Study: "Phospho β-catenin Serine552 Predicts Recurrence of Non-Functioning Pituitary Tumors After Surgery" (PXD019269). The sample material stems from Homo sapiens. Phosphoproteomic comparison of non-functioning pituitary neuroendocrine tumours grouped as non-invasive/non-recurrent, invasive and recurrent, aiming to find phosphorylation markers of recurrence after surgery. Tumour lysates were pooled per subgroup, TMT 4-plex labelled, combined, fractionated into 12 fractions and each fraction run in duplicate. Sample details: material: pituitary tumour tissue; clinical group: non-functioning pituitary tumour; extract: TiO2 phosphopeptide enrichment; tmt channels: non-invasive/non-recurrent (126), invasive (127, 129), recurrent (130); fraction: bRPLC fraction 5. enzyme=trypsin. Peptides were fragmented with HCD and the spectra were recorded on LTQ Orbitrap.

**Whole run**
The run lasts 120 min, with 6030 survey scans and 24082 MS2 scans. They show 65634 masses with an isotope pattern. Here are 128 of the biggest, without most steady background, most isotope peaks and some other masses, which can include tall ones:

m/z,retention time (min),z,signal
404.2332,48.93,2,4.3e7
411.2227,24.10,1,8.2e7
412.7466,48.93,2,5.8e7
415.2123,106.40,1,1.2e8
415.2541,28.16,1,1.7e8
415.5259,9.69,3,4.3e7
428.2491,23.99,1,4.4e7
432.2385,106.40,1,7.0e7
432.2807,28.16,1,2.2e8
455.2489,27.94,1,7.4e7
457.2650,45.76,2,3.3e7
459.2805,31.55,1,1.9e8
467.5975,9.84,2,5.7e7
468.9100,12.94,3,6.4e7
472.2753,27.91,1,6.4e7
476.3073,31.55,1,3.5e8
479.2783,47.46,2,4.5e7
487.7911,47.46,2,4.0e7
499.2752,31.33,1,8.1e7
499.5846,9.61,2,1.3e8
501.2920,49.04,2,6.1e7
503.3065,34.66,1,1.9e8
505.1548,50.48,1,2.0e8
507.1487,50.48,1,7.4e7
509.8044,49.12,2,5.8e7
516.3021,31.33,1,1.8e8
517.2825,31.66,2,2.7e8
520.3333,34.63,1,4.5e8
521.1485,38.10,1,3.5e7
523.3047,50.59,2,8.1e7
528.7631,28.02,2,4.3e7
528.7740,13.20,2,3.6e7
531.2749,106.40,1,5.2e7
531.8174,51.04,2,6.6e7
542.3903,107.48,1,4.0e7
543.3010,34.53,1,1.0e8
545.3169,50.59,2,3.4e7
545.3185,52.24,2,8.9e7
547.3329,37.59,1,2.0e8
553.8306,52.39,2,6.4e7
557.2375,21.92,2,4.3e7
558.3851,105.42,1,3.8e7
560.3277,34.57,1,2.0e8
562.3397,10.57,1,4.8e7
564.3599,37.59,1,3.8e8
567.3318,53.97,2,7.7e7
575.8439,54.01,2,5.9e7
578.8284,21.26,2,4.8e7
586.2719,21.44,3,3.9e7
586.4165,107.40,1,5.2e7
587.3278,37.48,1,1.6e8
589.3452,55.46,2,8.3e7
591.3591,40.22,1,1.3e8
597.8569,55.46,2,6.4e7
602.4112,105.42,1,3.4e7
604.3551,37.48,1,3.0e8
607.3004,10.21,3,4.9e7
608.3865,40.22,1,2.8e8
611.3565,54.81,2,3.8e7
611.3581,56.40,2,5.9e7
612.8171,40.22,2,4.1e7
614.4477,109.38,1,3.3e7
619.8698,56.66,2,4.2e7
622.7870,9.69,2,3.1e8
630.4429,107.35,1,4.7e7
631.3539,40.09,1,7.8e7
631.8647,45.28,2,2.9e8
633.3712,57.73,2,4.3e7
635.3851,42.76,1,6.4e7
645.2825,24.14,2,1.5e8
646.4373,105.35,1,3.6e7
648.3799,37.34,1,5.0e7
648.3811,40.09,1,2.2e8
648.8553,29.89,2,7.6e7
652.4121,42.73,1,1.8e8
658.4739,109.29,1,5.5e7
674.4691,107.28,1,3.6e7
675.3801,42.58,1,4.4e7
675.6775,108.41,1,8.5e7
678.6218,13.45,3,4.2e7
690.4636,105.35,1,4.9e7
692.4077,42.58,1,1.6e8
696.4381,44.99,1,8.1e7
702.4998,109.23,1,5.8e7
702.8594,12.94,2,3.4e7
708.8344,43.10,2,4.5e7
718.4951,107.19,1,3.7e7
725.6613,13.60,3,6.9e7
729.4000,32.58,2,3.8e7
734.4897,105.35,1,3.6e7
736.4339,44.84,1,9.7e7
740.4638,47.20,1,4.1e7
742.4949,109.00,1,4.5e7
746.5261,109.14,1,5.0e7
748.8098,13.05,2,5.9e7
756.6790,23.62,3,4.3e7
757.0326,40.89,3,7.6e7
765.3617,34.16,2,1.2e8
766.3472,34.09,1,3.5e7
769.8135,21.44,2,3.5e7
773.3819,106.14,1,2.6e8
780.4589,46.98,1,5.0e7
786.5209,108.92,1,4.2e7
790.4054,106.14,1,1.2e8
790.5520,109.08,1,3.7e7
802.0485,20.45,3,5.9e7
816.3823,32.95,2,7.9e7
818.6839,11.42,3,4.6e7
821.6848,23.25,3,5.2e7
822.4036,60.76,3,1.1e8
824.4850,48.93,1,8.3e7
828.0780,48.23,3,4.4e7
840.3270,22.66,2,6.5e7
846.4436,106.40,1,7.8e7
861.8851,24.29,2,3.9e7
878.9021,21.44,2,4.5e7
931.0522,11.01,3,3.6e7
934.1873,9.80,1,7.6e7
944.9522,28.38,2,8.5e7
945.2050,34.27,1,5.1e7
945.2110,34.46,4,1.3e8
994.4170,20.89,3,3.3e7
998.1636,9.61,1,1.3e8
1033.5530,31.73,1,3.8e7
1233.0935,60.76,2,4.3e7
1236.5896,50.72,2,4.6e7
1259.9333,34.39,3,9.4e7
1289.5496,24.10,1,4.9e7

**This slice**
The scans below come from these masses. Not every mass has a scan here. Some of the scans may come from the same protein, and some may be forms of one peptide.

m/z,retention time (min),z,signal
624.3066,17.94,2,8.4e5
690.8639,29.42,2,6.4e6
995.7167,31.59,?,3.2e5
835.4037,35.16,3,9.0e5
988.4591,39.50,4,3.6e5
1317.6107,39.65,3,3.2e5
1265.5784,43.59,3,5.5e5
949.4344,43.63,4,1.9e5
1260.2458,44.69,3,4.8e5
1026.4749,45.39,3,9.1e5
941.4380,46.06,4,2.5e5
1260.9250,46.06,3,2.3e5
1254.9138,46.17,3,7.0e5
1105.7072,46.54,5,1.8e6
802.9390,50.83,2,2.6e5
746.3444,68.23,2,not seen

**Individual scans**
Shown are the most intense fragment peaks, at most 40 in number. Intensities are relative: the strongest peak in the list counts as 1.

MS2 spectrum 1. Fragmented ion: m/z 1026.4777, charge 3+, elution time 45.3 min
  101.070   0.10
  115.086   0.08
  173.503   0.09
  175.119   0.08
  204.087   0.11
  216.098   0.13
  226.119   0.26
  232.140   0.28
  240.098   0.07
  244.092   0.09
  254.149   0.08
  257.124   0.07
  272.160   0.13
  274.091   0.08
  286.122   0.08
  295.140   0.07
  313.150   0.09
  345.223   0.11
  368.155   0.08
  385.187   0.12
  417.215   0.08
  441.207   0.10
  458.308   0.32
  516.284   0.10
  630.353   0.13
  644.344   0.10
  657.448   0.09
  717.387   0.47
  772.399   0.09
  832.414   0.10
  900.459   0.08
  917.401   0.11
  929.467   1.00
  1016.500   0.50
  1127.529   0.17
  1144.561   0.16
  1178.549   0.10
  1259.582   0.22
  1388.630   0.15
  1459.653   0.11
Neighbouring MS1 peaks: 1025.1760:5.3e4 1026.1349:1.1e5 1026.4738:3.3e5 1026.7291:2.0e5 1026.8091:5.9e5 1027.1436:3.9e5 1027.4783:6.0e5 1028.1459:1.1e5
What each peak is: Q immonium (101.070), y(1) (175.119), int(QS) (216.098), int(PQ) (226.119), y(2) (232.140), int(DQ) (244.092), b(3)-H2O (254.149), int(QQ) (257.124), b(3) (272.160), int(PQS-H2O) (295.140), int(PQS) (313.150), y(3) (345.223), b(4)-H2O (385.187), int(ATML) (417.215), int(PQSQ) (441.207), y(4) (458.308), b(5) (516.284), y(6) (630.353), b(6) (644.344), y(7) (717.387), b(7) (772.399), y(8) (832.414), b(8) (900.459), y(9) (929.467), y(10) (1016.500), y(11)-NH3 (1127.529), y(11) (1144.561), b(10) (1178.549), y(12) (1259.582), y(13) (1388.630), y(14) (1459.653)
Top candidate: VATMLQQQYDPQSQAEDQSPDSGDLLGR
Certainty: 0.99
Other candidates: n/a

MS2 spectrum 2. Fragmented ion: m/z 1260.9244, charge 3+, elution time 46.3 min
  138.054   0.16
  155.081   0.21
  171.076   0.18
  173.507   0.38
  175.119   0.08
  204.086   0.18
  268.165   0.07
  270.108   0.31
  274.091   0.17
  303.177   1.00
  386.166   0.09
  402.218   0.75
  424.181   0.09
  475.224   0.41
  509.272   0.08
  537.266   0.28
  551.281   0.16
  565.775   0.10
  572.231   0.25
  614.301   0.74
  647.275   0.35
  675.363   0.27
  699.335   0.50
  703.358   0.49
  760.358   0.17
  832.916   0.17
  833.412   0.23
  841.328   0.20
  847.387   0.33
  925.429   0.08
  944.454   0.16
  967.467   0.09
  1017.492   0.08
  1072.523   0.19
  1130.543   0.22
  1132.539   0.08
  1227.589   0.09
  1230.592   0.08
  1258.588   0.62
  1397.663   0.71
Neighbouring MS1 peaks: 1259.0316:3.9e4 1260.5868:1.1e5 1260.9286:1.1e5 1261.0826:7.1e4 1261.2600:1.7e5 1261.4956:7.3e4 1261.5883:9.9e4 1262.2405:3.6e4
What each peak is: y(1) (175.119), int(PGL) (268.165), int(DPG) (270.108), y(2) (303.177), int(AQGE) (386.166), b(2) (402.218), int(PGDPG) (424.181), y(4) (475.224), int(PGDPGL) (537.266), y(6) (647.275), a(5) (675.363), b(5) (703.358), y(7) (760.358), y(8) (847.387), y(10) (1017.492), p-H3PO4+++ (1227.589)
Top candidate: [TMT6plex]-GDPGFPGAQGEPGS[Phospho]QGEPGDPGLPGPPGLSIGDGDQR at M+2
Certainty: 0.85
Other candidates: n/a

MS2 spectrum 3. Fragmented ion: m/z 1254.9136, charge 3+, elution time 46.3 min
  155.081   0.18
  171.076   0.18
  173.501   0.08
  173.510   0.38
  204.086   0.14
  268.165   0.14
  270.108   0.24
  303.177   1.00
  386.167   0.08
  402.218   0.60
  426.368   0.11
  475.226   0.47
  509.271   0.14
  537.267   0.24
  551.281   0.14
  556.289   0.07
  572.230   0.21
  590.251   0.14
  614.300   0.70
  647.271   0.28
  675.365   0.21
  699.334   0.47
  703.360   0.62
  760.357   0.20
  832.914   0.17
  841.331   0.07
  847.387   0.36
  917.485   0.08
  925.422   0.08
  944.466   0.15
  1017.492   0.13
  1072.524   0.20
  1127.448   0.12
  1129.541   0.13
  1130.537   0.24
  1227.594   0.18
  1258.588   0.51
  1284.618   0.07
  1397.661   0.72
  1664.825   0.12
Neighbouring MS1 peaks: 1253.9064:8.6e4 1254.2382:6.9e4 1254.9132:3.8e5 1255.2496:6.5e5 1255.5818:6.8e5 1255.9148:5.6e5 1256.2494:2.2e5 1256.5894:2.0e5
What each peak is: int(PG) (155.081), int(P[Oxidation]G) (171.076), int(PGL) (268.165), int(DPG) (270.108), y(2) (303.177), int(AQGE) (386.167), b(2) (402.218), y(4) (475.226), int(PGDPGL) (537.267), int(P[Oxidation]GPP[Oxidation]GL) (551.281), b(4) (556.289), int(P[Oxidation]GSQGE) (572.230), y(5) (590.251), y(12)++ (614.300), y(6) (647.271), a(5) (675.365), y(14)++ (699.334), b(5) (703.360), y(7) (760.357), y(17)++ (832.914), y(8) (847.387), b(8) (944.466), y(10) (1017.492), b(9) (1072.524), b(10) (1129.541), y(11) (1130.537), y(12) (1227.594), b(11) (1258.588), y(13) (1284.618), y(14) (1397.661), y(17) (1664.825)
Top candidate: [TMT6plex]-GDPGFP[Oxidation]GAQGEP[Oxidation]GSQGEPGDPGLP[Oxidation]GPP[Oxidation]GLSIGDGDQR
Certainty: 0.35
Other candidates: [TMT6plex]-GDPGFP[Oxidation]GAQGEPGSQGEP[Oxidation]GDPGLP[Oxidation]GPP[Oxidation]GLSIGDGDQR (prob. 0.35)
The site of the modification is ambiguous.

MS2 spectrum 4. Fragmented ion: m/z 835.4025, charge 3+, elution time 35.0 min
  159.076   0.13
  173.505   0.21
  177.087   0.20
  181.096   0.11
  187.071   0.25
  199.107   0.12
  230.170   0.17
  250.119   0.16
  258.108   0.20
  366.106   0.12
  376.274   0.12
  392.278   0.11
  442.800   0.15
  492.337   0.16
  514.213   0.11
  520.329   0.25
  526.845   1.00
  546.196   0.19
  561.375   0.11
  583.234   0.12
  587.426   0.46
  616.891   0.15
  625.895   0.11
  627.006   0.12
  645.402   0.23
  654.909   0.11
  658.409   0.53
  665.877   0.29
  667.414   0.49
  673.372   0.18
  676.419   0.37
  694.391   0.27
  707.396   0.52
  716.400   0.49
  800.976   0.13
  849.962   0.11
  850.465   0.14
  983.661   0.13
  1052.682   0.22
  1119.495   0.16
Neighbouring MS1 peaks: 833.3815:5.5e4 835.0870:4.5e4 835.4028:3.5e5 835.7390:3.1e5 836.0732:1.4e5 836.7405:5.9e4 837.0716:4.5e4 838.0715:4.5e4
What each peak is: y(2)-H2O (159.076), y(2) (177.087), int(PT-H2O) (181.096), int(EG) (187.071), int(PT) (199.107), tag ion (230.170), int(GEA) (258.108), int(S[Phospho]PT) (366.106), b(3)++ (392.278), b(4)++ (442.800), b(5)++ (492.337), int(PTEGE) (514.213), b(6)-H3PO4++ (526.845), b(1) (587.426), b(8)-H3PO4++ (625.895), b(8)-H2O++ (665.877), b(9)-H3PO4++ (676.419), b(9)-H2O++ (716.400), b(5) (983.661), b(6)-H3PO4 (1052.682)
Top candidate: [TMT6plex]-K[TMT6plex]PVTVS[Phospho]PTTPTS[Phospho]PTEGEAS
Certainty: 0.60
Other candidates: [TMT6plex]-K[TMT6plex]PVTVS[Phospho]PTT[Phospho]PTSPTEGEAS (prob. 0.15); [TMT6plex]-K[TMT6plex]PVTVS[Phospho]PTTPTSPT[Phospho]EGEAS (prob. 0.10)
The site of the modification is ambiguous.

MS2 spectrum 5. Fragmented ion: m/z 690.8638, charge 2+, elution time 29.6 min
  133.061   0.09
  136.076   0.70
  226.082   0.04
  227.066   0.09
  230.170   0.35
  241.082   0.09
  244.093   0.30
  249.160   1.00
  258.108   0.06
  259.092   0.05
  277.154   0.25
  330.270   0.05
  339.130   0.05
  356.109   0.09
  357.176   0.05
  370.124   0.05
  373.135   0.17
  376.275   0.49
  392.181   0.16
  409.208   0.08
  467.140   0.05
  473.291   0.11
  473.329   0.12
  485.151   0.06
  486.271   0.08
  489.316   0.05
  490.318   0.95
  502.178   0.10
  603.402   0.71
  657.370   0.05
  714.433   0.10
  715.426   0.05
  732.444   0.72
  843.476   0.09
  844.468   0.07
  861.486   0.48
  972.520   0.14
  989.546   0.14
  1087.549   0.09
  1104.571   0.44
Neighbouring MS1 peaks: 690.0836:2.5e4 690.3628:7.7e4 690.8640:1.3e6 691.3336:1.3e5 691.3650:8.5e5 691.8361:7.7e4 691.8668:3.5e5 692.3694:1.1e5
What each peak is: Y immonium (136.076), tag ion (230.170), int(EE-H2O) (241.082), int(DQ) (244.093), a(2) (249.160), int(QE) (258.108), int(EE) (259.092), b(2) (277.154), int(IDQ) (357.176), int(DQE) (373.135), y(1) (376.275), b(3) (392.181), y(2)-NH3 (473.291), y(6)-H2O++ (486.271), y(2) (490.318), int(DQEE) (502.178), y(3) (603.402), y(4)-H2O (714.433), y(4) (732.444), y(5)-H2O (843.476), y(5)-NH3 (844.468), y(5) (861.486), y(6)-NH3 (972.520), y(6) (989.546), y(7)-NH3 (1087.549), y(7) (1104.571)
Top candidate: YIDQEELNK[TMT6plex]
Certainty: 0.99
Other candidates: n/a

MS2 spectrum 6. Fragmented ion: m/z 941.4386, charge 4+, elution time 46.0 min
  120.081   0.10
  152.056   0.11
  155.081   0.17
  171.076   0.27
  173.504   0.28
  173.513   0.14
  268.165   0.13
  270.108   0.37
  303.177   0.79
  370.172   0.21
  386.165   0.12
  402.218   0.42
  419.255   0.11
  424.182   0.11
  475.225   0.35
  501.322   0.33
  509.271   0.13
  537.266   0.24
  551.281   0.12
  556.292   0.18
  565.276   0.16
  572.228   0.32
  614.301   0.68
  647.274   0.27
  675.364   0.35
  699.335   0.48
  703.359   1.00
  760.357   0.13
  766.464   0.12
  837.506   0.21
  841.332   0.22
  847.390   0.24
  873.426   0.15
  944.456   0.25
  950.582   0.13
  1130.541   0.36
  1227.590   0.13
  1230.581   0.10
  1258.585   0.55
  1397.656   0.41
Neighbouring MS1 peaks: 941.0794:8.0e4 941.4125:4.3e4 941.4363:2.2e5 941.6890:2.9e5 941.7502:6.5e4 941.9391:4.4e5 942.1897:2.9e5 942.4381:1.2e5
What each peak is: F immonium (120.081), int(PG) (155.081), int(P[Oxidation]G) (171.076), int(PGL) (268.165), int(DPG) (270.108), y(2) (303.177), int(P[Oxidation]GAQ) (370.172), int(AQGE) (386.165), b(2) (402.218), int(PGDPG) (424.182), y(4) (475.225), int(PGDPGL) (537.266), int(P[Oxidation]GPP[Oxidation]GL) (551.281), b(4) (556.292), int(P[Oxidation]GSQGE) (572.228), y(12)++ (614.301), y(6) (647.274), a(5) (675.364), y(14)++ (699.335), b(5) (703.359), y(7) (760.357), y(8) (847.390), b(7) (873.426), y(11) (1130.541), y(12) (1227.590), b(11) (1258.585), y(14) (1397.656)
Top candidate: [TMT6plex]-GDPGFP[Oxidation]GAQGEP[Oxidation]GSQGEPGDPGLP[Oxidation]GPP[Oxidation]GLSIGDGDQR
Certainty: 0.15
Other candidates: [TMT6plex]-GDPGFP[Oxidation]GAQGEPGSQGEPGDP[Oxidation]GLP[Oxidation]GPP[Oxidation]GLSIGDGDQR (prob. 0.15); [TMT6plex]-GDPGFP[Oxidation]GAQGEPGSQGEP[Oxidation]GDPGLP[Oxidation]GPP[Oxidation]GLSIGDGDQR (prob. 0.10)
The site of the modification is ambiguous.

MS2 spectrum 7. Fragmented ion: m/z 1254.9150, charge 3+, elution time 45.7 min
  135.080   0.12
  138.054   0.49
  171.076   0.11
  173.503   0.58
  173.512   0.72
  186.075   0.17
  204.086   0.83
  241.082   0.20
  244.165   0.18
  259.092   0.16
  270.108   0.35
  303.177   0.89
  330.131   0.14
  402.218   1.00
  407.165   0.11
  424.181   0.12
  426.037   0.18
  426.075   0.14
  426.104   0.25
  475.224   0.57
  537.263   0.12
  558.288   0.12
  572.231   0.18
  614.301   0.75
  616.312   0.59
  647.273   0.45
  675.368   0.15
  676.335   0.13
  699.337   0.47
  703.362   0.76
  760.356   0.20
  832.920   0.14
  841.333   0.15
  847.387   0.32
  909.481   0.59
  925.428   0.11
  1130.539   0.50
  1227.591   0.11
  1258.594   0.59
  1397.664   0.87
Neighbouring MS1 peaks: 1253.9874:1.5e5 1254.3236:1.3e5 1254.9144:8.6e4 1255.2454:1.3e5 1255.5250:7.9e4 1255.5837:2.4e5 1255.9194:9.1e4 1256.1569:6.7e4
What each peak is: int(P[Oxidation]G) (171.076), int(DPG) (270.108), y(2) (303.177), b(2) (402.218), int(PGDPG) (424.181), y(4) (475.224), int(PGDPGL) (537.263), y(5)-H2O (572.231), y(12)++ (614.301), y(6) (647.273), a(5) (675.368), y(14)++ (699.337), b(5) (703.362), y(7) (760.356), y(17)++ (832.920), y(8) (847.387), y(11) (1130.539), y(12) (1227.591), b(11) (1258.594), y(14) (1397.664)
Top candidate: [TMT6plex]-GDPGFP[Oxidation]GAQGEP[Oxidation]GSQGEPGDPGLP[Oxidation]GPP[Oxidation]GLSIGDGDQR
Certainty: 0.15
Other candidates: [TMT6plex]-GDPGFP[Oxidation]GAQGEPGSQGEP[Oxidation]GDPGLP[Oxidation]GPP[Oxidation]GLSIGDGDQR (prob. 0.15)
The site of the modification is ambiguous.

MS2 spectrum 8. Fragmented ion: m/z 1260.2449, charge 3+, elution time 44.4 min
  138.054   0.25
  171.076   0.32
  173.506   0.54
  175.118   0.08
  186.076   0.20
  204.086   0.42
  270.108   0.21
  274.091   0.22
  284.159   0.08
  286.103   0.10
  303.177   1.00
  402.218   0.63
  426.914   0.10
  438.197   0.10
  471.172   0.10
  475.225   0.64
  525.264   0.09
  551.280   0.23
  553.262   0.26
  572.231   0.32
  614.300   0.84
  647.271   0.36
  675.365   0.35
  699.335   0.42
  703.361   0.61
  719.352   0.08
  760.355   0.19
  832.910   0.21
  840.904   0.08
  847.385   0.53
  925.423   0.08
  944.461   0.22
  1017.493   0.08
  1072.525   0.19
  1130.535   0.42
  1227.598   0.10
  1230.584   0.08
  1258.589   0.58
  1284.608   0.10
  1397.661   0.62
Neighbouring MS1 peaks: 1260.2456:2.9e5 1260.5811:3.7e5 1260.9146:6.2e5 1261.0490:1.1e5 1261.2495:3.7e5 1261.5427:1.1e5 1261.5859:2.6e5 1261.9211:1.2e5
What each peak is: y(1) (175.118), int(DPG) (270.108), y(2) (303.177), b(2) (402.218), y(4) (475.225), y(6) (647.271), a(5) (675.365), b(5) (703.361), y(7) (760.355), y(8) (847.385), y(10) (1017.493), y(27)-H3PO4++ (1284.608)
Top candidate: [TMT6plex]-GDPGFPGAQGEPGS[Phospho]QGEPGDPGLPGPPGLSIGDGDQR
Certainty: 0.85
Other candidates: n/a

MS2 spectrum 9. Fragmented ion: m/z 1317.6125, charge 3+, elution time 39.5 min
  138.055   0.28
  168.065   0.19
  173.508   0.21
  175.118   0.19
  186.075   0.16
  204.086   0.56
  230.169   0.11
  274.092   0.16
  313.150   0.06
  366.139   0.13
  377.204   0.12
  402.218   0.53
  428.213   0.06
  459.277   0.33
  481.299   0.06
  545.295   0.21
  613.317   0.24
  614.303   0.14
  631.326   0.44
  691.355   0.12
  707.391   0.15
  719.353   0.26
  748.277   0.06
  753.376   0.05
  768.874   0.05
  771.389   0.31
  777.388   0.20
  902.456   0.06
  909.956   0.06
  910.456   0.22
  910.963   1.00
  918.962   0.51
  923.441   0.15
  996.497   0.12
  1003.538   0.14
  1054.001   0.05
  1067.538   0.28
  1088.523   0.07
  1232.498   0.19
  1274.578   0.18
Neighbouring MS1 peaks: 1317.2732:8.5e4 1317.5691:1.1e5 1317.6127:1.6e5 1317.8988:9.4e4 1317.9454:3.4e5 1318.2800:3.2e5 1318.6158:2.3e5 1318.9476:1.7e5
What each peak is: y(1) (175.118), tag ion (230.169), b(2) (402.218), y(3) (459.277), y(5)-H2O (613.317), y(5)-NH3 (614.303), y(5) (631.326), a(5) (691.355), b(5) (719.353), y(15)-NH3++ (768.874), y(15)++ (777.388), y(18)-H2O++ (909.956), y(18)-NH3++ (910.456), y(18)++ (918.962), b(9) (1088.523), b(11) (1274.578)
Top candidate: [TMT6plex]-GDP[Oxidation]GFP[Oxidation]GAQGEPGSQGEP[Oxidation]GDP[Oxidation]GLP[Oxidation]GPP[Oxidation]GLSIGDGDQRR
Certainty: 0.10
Other candidates: [TMT6plex]-GDP[Oxidation]GFP[Oxidation]GAQGEP[Oxidation]GSQGEPGDP[Oxidation]GLP[Oxidation]GPP[Oxidation]GLSIGDGDQRR (prob. 0.10); [TMT6plex]-GDP[Oxidation]GFP[Oxidation]GAQGEP[Oxidation]GSQGEP[Oxidation]GDPGLP[Oxidation]GPP[Oxidation]GLSIGDGDQRR (prob. 0.10)
The site of the modification is ambiguous.

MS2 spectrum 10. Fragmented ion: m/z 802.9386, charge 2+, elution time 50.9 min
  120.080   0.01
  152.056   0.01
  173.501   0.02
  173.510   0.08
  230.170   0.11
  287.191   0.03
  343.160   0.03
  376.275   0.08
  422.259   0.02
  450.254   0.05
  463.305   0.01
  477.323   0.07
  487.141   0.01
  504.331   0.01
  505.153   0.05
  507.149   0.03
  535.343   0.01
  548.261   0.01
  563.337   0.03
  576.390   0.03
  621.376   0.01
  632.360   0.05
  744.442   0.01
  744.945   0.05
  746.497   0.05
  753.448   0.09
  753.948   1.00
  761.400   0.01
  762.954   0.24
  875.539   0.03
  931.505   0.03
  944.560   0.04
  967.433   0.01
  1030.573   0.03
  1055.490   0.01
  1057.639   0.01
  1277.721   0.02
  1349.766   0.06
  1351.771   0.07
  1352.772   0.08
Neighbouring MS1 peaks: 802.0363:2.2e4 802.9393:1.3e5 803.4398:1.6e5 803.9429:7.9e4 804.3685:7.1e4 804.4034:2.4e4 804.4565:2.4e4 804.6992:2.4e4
What each peak is: tag ion (230.170), b(1) (287.191), y(1) (376.275), a(2) (422.259), b(2) (450.254), y(2) (477.323), a(3) (535.343), b(3) (563.337), y(3) (576.390), b(4)-H3PO4 (632.360), y(5) (746.497), p-H3PO4++ (753.948), b(5)-H3PO4 (761.400), y(6) (875.539), b(7)-H3PO4 (931.505), y(7)-H3PO4 (944.560), b(8)-H3PO4 (1030.573), y(8)-H3PO4 (1057.639)
Top candidate: [TMT6plex]-GYLS[Phospho]EGLVTK[TMT6plex]
Certainty: 0.99
Other candidates: n/a

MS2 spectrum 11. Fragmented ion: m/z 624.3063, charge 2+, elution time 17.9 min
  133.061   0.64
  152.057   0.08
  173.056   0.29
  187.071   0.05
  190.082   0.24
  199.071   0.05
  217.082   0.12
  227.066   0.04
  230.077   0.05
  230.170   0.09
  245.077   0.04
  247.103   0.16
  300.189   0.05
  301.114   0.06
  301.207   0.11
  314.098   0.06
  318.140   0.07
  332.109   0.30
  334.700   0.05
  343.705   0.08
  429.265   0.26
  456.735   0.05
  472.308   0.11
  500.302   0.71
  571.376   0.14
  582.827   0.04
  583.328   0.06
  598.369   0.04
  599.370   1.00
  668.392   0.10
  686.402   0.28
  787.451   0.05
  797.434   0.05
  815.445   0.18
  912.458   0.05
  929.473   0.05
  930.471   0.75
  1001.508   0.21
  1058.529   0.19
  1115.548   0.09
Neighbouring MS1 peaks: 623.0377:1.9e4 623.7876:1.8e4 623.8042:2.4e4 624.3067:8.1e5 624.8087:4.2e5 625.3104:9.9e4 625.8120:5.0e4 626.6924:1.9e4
What each peak is: y(1) (133.061), y(2)-NH3 (173.056), int(DA) (187.071), y(2) (190.082), int(SE-H2O) (199.071), int(SE) (217.082), int(ED-H2O) (227.066), y(3)-NH3 (230.077), tag ion (230.170), int(ED) (245.077), y(3) (247.103), y(4)-NH3 (301.114), b(1) (301.207), int(SED-H2O) (314.098), y(4) (318.140), int(SED) (332.109), b(2) (429.265), a(3) (472.308), b(3) (500.302), a(4) (571.376), b(4) (599.370), b(5)-H2O (668.392), b(5) (686.402), a(6) (787.451), b(6)-H2O (797.434), b(6) (815.445), b(7)-H2O (912.458), b(7) (930.471), b(8) (1001.508), b(9) (1058.529), b(10) (1115.548)
Top candidate: [TMT6plex]-AQAVSEDAGGN
Certainty: 0.99
Other candidates: n/a

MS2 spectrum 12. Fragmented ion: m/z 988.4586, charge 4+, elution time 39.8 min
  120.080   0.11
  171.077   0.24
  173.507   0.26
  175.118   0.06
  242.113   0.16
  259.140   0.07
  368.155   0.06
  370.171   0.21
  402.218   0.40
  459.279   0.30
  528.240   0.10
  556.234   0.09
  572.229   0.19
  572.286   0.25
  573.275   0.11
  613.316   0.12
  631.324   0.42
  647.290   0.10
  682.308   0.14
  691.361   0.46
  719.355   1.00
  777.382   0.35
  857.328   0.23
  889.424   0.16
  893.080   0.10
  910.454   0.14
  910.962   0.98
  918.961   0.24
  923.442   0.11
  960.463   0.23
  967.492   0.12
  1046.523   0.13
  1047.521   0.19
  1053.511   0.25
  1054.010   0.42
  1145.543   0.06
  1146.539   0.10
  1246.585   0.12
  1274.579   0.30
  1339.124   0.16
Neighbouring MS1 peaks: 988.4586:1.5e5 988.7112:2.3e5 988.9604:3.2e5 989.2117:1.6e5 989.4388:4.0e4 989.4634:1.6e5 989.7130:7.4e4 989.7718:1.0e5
What each peak is: F immonium (120.080), int(P[Oxidation]G) (171.077), y(1) (175.118), int(P[Oxidation]GA) (242.113), int(P[Oxidation]GAQ) (370.171), b(2) (402.218), y(3) (459.279), int(P[Oxidation]GAQGE) (556.234), int(P[Oxidation]GSQGE) (572.229), b(4) (572.286), y(5)-H2O (613.316), y(5) (631.324), a(5) (691.361), b(5) (719.355), y(15)++ (777.382), b(7) (889.424), y(27)+++ (893.080), y(18)++ (910.962), b(8) (960.463), y(21)++ (1053.511), y(21)++ isotope (1054.010), b(10) (1145.543), y(23)++ (1146.539), a(11) (1246.585), b(11) (1274.579), y(27)++ (1339.124)
Top candidate: [TMT6plex]-GDP[Oxidation]GFP[Oxidation]GAQGEP[Oxidation]GSQGEP[Oxidation]GDPGLP[Oxidation]GPP[Oxidation]GLSIGDGDQRR
Certainty: 0.25
Other candidates: [TMT6plex]-GDP[Oxidation]GFP[Oxidation]GAQGEP[Oxidation]GSQGEPGDP[Oxidation]GLP[Oxidation]GPP[Oxidation]GLSIGDGDQRR (prob. 0.05)
The site of the modification is ambiguous.

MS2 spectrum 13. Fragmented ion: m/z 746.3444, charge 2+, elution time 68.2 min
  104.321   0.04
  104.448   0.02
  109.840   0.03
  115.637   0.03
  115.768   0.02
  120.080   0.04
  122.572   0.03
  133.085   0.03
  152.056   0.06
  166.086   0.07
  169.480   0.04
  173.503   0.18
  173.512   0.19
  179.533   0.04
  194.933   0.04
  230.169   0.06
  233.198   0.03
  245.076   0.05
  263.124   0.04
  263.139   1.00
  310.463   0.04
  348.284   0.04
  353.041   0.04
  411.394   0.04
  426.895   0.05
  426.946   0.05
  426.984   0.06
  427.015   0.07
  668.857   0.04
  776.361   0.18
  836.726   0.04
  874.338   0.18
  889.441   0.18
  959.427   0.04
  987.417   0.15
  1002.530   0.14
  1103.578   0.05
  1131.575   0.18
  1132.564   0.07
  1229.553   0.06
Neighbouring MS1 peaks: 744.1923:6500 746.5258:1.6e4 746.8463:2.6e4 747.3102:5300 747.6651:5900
What each peak is: F immonium (120.080), y(1) (166.086), tag ion (230.169), y(2) (263.139), b(6)-H3PO4 (776.361), b(6) (874.338), b(7)-H3PO4 (889.441), a(7) (959.427), b(7) (987.417), b(8)-H3PO4 (1002.530), b(9)-H3PO4 (1131.575), b(9) (1229.553)
Top candidate: [TMT6plex]-SSSTS[Phospho]DILEPF
Certainty: 0.40
Other candidates: [TMT6plex]-SSS[Phospho]TSDILEPF (prob. 0.20); [TMT6plex]-SSST[Phospho]SDILEPF (prob. 0.20); [TMT6plex]-SS[Phospho]STSDILEPF (prob. 0.15)
The site of the modification is ambiguous.

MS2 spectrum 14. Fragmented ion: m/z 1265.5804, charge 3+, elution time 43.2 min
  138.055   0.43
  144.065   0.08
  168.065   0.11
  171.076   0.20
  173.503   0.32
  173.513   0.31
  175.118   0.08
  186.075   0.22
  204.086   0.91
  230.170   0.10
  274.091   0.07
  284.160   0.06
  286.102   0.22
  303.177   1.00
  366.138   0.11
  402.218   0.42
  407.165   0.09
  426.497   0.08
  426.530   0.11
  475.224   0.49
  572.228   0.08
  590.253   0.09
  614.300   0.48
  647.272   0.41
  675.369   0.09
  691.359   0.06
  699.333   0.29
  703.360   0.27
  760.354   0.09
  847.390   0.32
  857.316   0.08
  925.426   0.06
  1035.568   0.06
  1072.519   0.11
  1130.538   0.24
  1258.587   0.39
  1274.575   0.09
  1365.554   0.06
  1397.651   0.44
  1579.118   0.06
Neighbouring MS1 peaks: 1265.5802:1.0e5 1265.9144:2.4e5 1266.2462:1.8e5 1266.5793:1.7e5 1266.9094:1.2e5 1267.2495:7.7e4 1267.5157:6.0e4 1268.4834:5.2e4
What each peak is: int(P[Oxidation]G) (171.076), y(1) (175.118), tag ion (230.170), int(P[Oxidation]GL) (284.160), int(P[Oxidation]GD) (286.102), y(2) (303.177), b(2) (402.218), y(4) (475.224), int(P[Oxidation]GSQGE) (572.228), y(5) (590.253), y(12)++ (614.300), y(6) (647.272), a(5) (675.369), y(14)++ (699.333), b(5) (703.360), y(7) (760.354), y(8) (847.390), b(9) (1072.519), y(11) (1130.538), b(11) (1258.587), y(14) (1397.651)
Top candidate: [TMT6plex]-GDPGFP[Oxidation]GAQGEP[Oxidation]GSQGEP[Oxidation]GDP[Oxidation]GLP[Oxidation]GPP[Oxidation]GLSIGDGDQR
Certainty: 0.35
Other candidates: n/a

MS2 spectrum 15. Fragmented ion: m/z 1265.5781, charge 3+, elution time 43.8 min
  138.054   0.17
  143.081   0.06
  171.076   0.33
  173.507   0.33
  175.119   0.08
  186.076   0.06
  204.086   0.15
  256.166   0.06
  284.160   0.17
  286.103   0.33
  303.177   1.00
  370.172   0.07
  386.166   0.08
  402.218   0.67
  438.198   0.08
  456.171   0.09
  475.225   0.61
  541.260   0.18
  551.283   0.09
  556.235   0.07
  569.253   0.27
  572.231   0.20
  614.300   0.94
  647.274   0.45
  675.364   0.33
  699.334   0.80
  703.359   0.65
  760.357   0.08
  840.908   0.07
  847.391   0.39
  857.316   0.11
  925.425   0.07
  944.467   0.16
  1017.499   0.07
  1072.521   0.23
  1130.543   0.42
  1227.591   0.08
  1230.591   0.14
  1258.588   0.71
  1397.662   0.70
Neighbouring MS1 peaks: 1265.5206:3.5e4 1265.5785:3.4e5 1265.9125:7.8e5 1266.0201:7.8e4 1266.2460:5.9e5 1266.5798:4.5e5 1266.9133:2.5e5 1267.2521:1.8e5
What each peak is: int(P[Oxidation]G-CO) (143.081), int(P[Oxidation]G) (171.076), y(1) (175.119), int(P[Oxidation]GL) (284.160), int(P[Oxidation]GD) (286.103), y(2) (303.177), int(P[Oxidation]GAQ) (370.172), int(AQGE) (386.166), b(2) (402.218), int(P[Oxidation]GPP[Oxidation]G) (438.198), int(P[Oxidation]GDP[Oxidation]G) (456.171), y(4) (475.225), int(P[Oxidation]GLP[Oxidation]GP) (551.283), int(P[Oxidation]GAQGE) (556.235), int(P[Oxidation]GDP[Oxidation]GL) (569.253), int(P[Oxidation]GSQGE) (572.231), y(12)++ (614.300), y(6) (647.274), a(5) (675.364), y(14)++ (699.334), b(5) (703.359), y(7) (760.357), y(17)++ (840.908), y(8) (847.391), b(8) (944.467), y(10) (1017.499), b(9) (1072.521), y(11) (1130.543), y(12) (1227.591), a(11) (1230.591), b(11) (1258.588), y(14) (1397.662)
Top candidate: [TMT6plex]-GDPGFP[Oxidation]GAQGEP[Oxidation]GSQGEP[Oxidation]GDP[Oxidation]GLP[Oxidation]GPP[Oxidation]GLSIGDGDQR
Certainty: 0.35
Other candidates: n/a

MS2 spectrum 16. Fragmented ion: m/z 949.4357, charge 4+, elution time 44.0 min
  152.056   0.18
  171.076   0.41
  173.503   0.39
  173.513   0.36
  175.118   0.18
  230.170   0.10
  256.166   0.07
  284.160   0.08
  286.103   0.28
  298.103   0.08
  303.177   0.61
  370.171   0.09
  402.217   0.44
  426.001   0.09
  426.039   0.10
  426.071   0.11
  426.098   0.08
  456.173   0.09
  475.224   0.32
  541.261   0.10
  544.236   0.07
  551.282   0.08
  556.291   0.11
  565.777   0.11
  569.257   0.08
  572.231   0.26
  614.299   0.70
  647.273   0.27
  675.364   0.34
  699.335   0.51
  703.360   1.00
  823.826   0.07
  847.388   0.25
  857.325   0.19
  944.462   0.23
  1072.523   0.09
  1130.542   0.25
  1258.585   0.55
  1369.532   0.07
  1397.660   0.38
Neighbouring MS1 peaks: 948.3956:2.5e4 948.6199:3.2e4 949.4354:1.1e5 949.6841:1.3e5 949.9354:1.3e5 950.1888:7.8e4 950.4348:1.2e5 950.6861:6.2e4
What each peak is: int(P[Oxidation]G) (171.076), y(1) (175.118), tag ion (230.170), int(P[Oxidation]GL) (284.160), int(P[Oxidation]GD) (286.103), y(2) (303.177), int(P[Oxidation]GAQ) (370.171), b(2) (402.217), int(P[Oxidation]GDP[Oxidation]G) (456.173), y(4) (475.224), int(P[Oxidation]GLP[Oxidation]GP) (551.282), b(4) (556.291), y(11)++ (565.777), int(P[Oxidation]GDP[Oxidation]GL) (569.257), int(P[Oxidation]GSQGE) (572.231), y(12)++ (614.299), y(6) (647.273), a(5) (675.364), y(14)++ (699.335), b(5) (703.360), y(8) (847.388), b(8) (944.462), b(9) (1072.523), y(11) (1130.542), b(11) (1258.585), y(14) (1397.660)
Top candidate: [TMT6plex]-GDPGFP[Oxidation]GAQGEP[Oxidation]GSQGEP[Oxidation]GDP[Oxidation]GLP[Oxidation]GPP[Oxidation]GLSIGDGDQR
Certainty: 0.40
Other candidates: n/a

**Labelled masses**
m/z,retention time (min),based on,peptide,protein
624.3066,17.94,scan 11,[TMT6plex]-AQAVSEDAGGN,EIF3B
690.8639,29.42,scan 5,YIDQEELNK[TMT6plex],HSP90AA1 (or a close relative)
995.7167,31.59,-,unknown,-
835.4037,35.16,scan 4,[TMT6plex]-K[TMT6plex]PVTVS[Phospho]PTTPTS[Phospho]PTEGEAS (site uncertain),DYNC1LI1
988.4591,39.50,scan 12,[TMT6plex]-GDP[Oxidation]GFP[Oxidation]GAQGEP[Oxidation]GSQGEP[Oxidation]GDPGLP[Oxidation]GPP[Oxidation]GLSIGDGDQRR (only a guess),"COL4A2, if the peptide is right"
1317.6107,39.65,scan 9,[TMT6plex]-GDP[Oxidation]GFP[Oxidation]GAQGEPGSQGEP[Oxidation]GDP[Oxidation]GLP[Oxidation]GPP[Oxidation]GLSIGDGDQRR (only a guess),"COL4A2, if the peptide is right"
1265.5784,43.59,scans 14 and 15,[TMT6plex]-GDPGFP[Oxidation]GAQGEP[Oxidation]GSQGEP[Oxidation]GDP[Oxidation]GLP[Oxidation]GPP[Oxidation]GLSIGDGDQR (only a guess),"COL4A2, if the peptide is right"
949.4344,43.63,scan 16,[TMT6plex]-GDPGFP[Oxidation]GAQGEP[Oxidation]GSQGEP[Oxidation]GDP[Oxidation]GLP[Oxidation]GPP[Oxidation]GLSIGDGDQR (only a guess),"COL4A2, if the peptide is right"
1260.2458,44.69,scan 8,[TMT6plex]-GDPGFPGAQGEPGS[Phospho]QGEPGDPGLPGPPGLSIGDGDQR,COL4A2
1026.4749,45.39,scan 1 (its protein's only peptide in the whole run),VATMLQQQYDPQSQAEDQSPDSGDLLGR,SZT2 (rests on one peptide)
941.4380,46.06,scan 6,[TMT6plex]-GDPGFP[Oxidation]GAQGEP[Oxidation]GSQGEPGDPGLP[Oxidation]GPP[Oxidation]GLSIGDGDQR (only a guess),"COL4A2, if the peptide is right"
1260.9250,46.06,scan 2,[TMT6plex]-GDPGFPGAQGEPGS[Phospho]QGEPGDPGLPGPPGLSIGDGDQR at M+2,COL4A2
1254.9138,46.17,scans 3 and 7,[TMT6plex]-GDPGFP[Oxidation]GAQGEP[Oxidation]GSQGEPGDPGLP[Oxidation]GPP[Oxidation]GLSIGDGDQR (only a guess),"COL4A2, if the peptide is right"
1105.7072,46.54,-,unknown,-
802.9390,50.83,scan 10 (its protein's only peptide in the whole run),[TMT6plex]-GYLS[Phospho]EGLVTK[TMT6plex],MAPK4 (rests on one peptide)
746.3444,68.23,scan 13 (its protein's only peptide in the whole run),[TMT6plex]-SSSTS[Phospho]DILEPF (site uncertain),RALGAPA1 (rests on one peptide)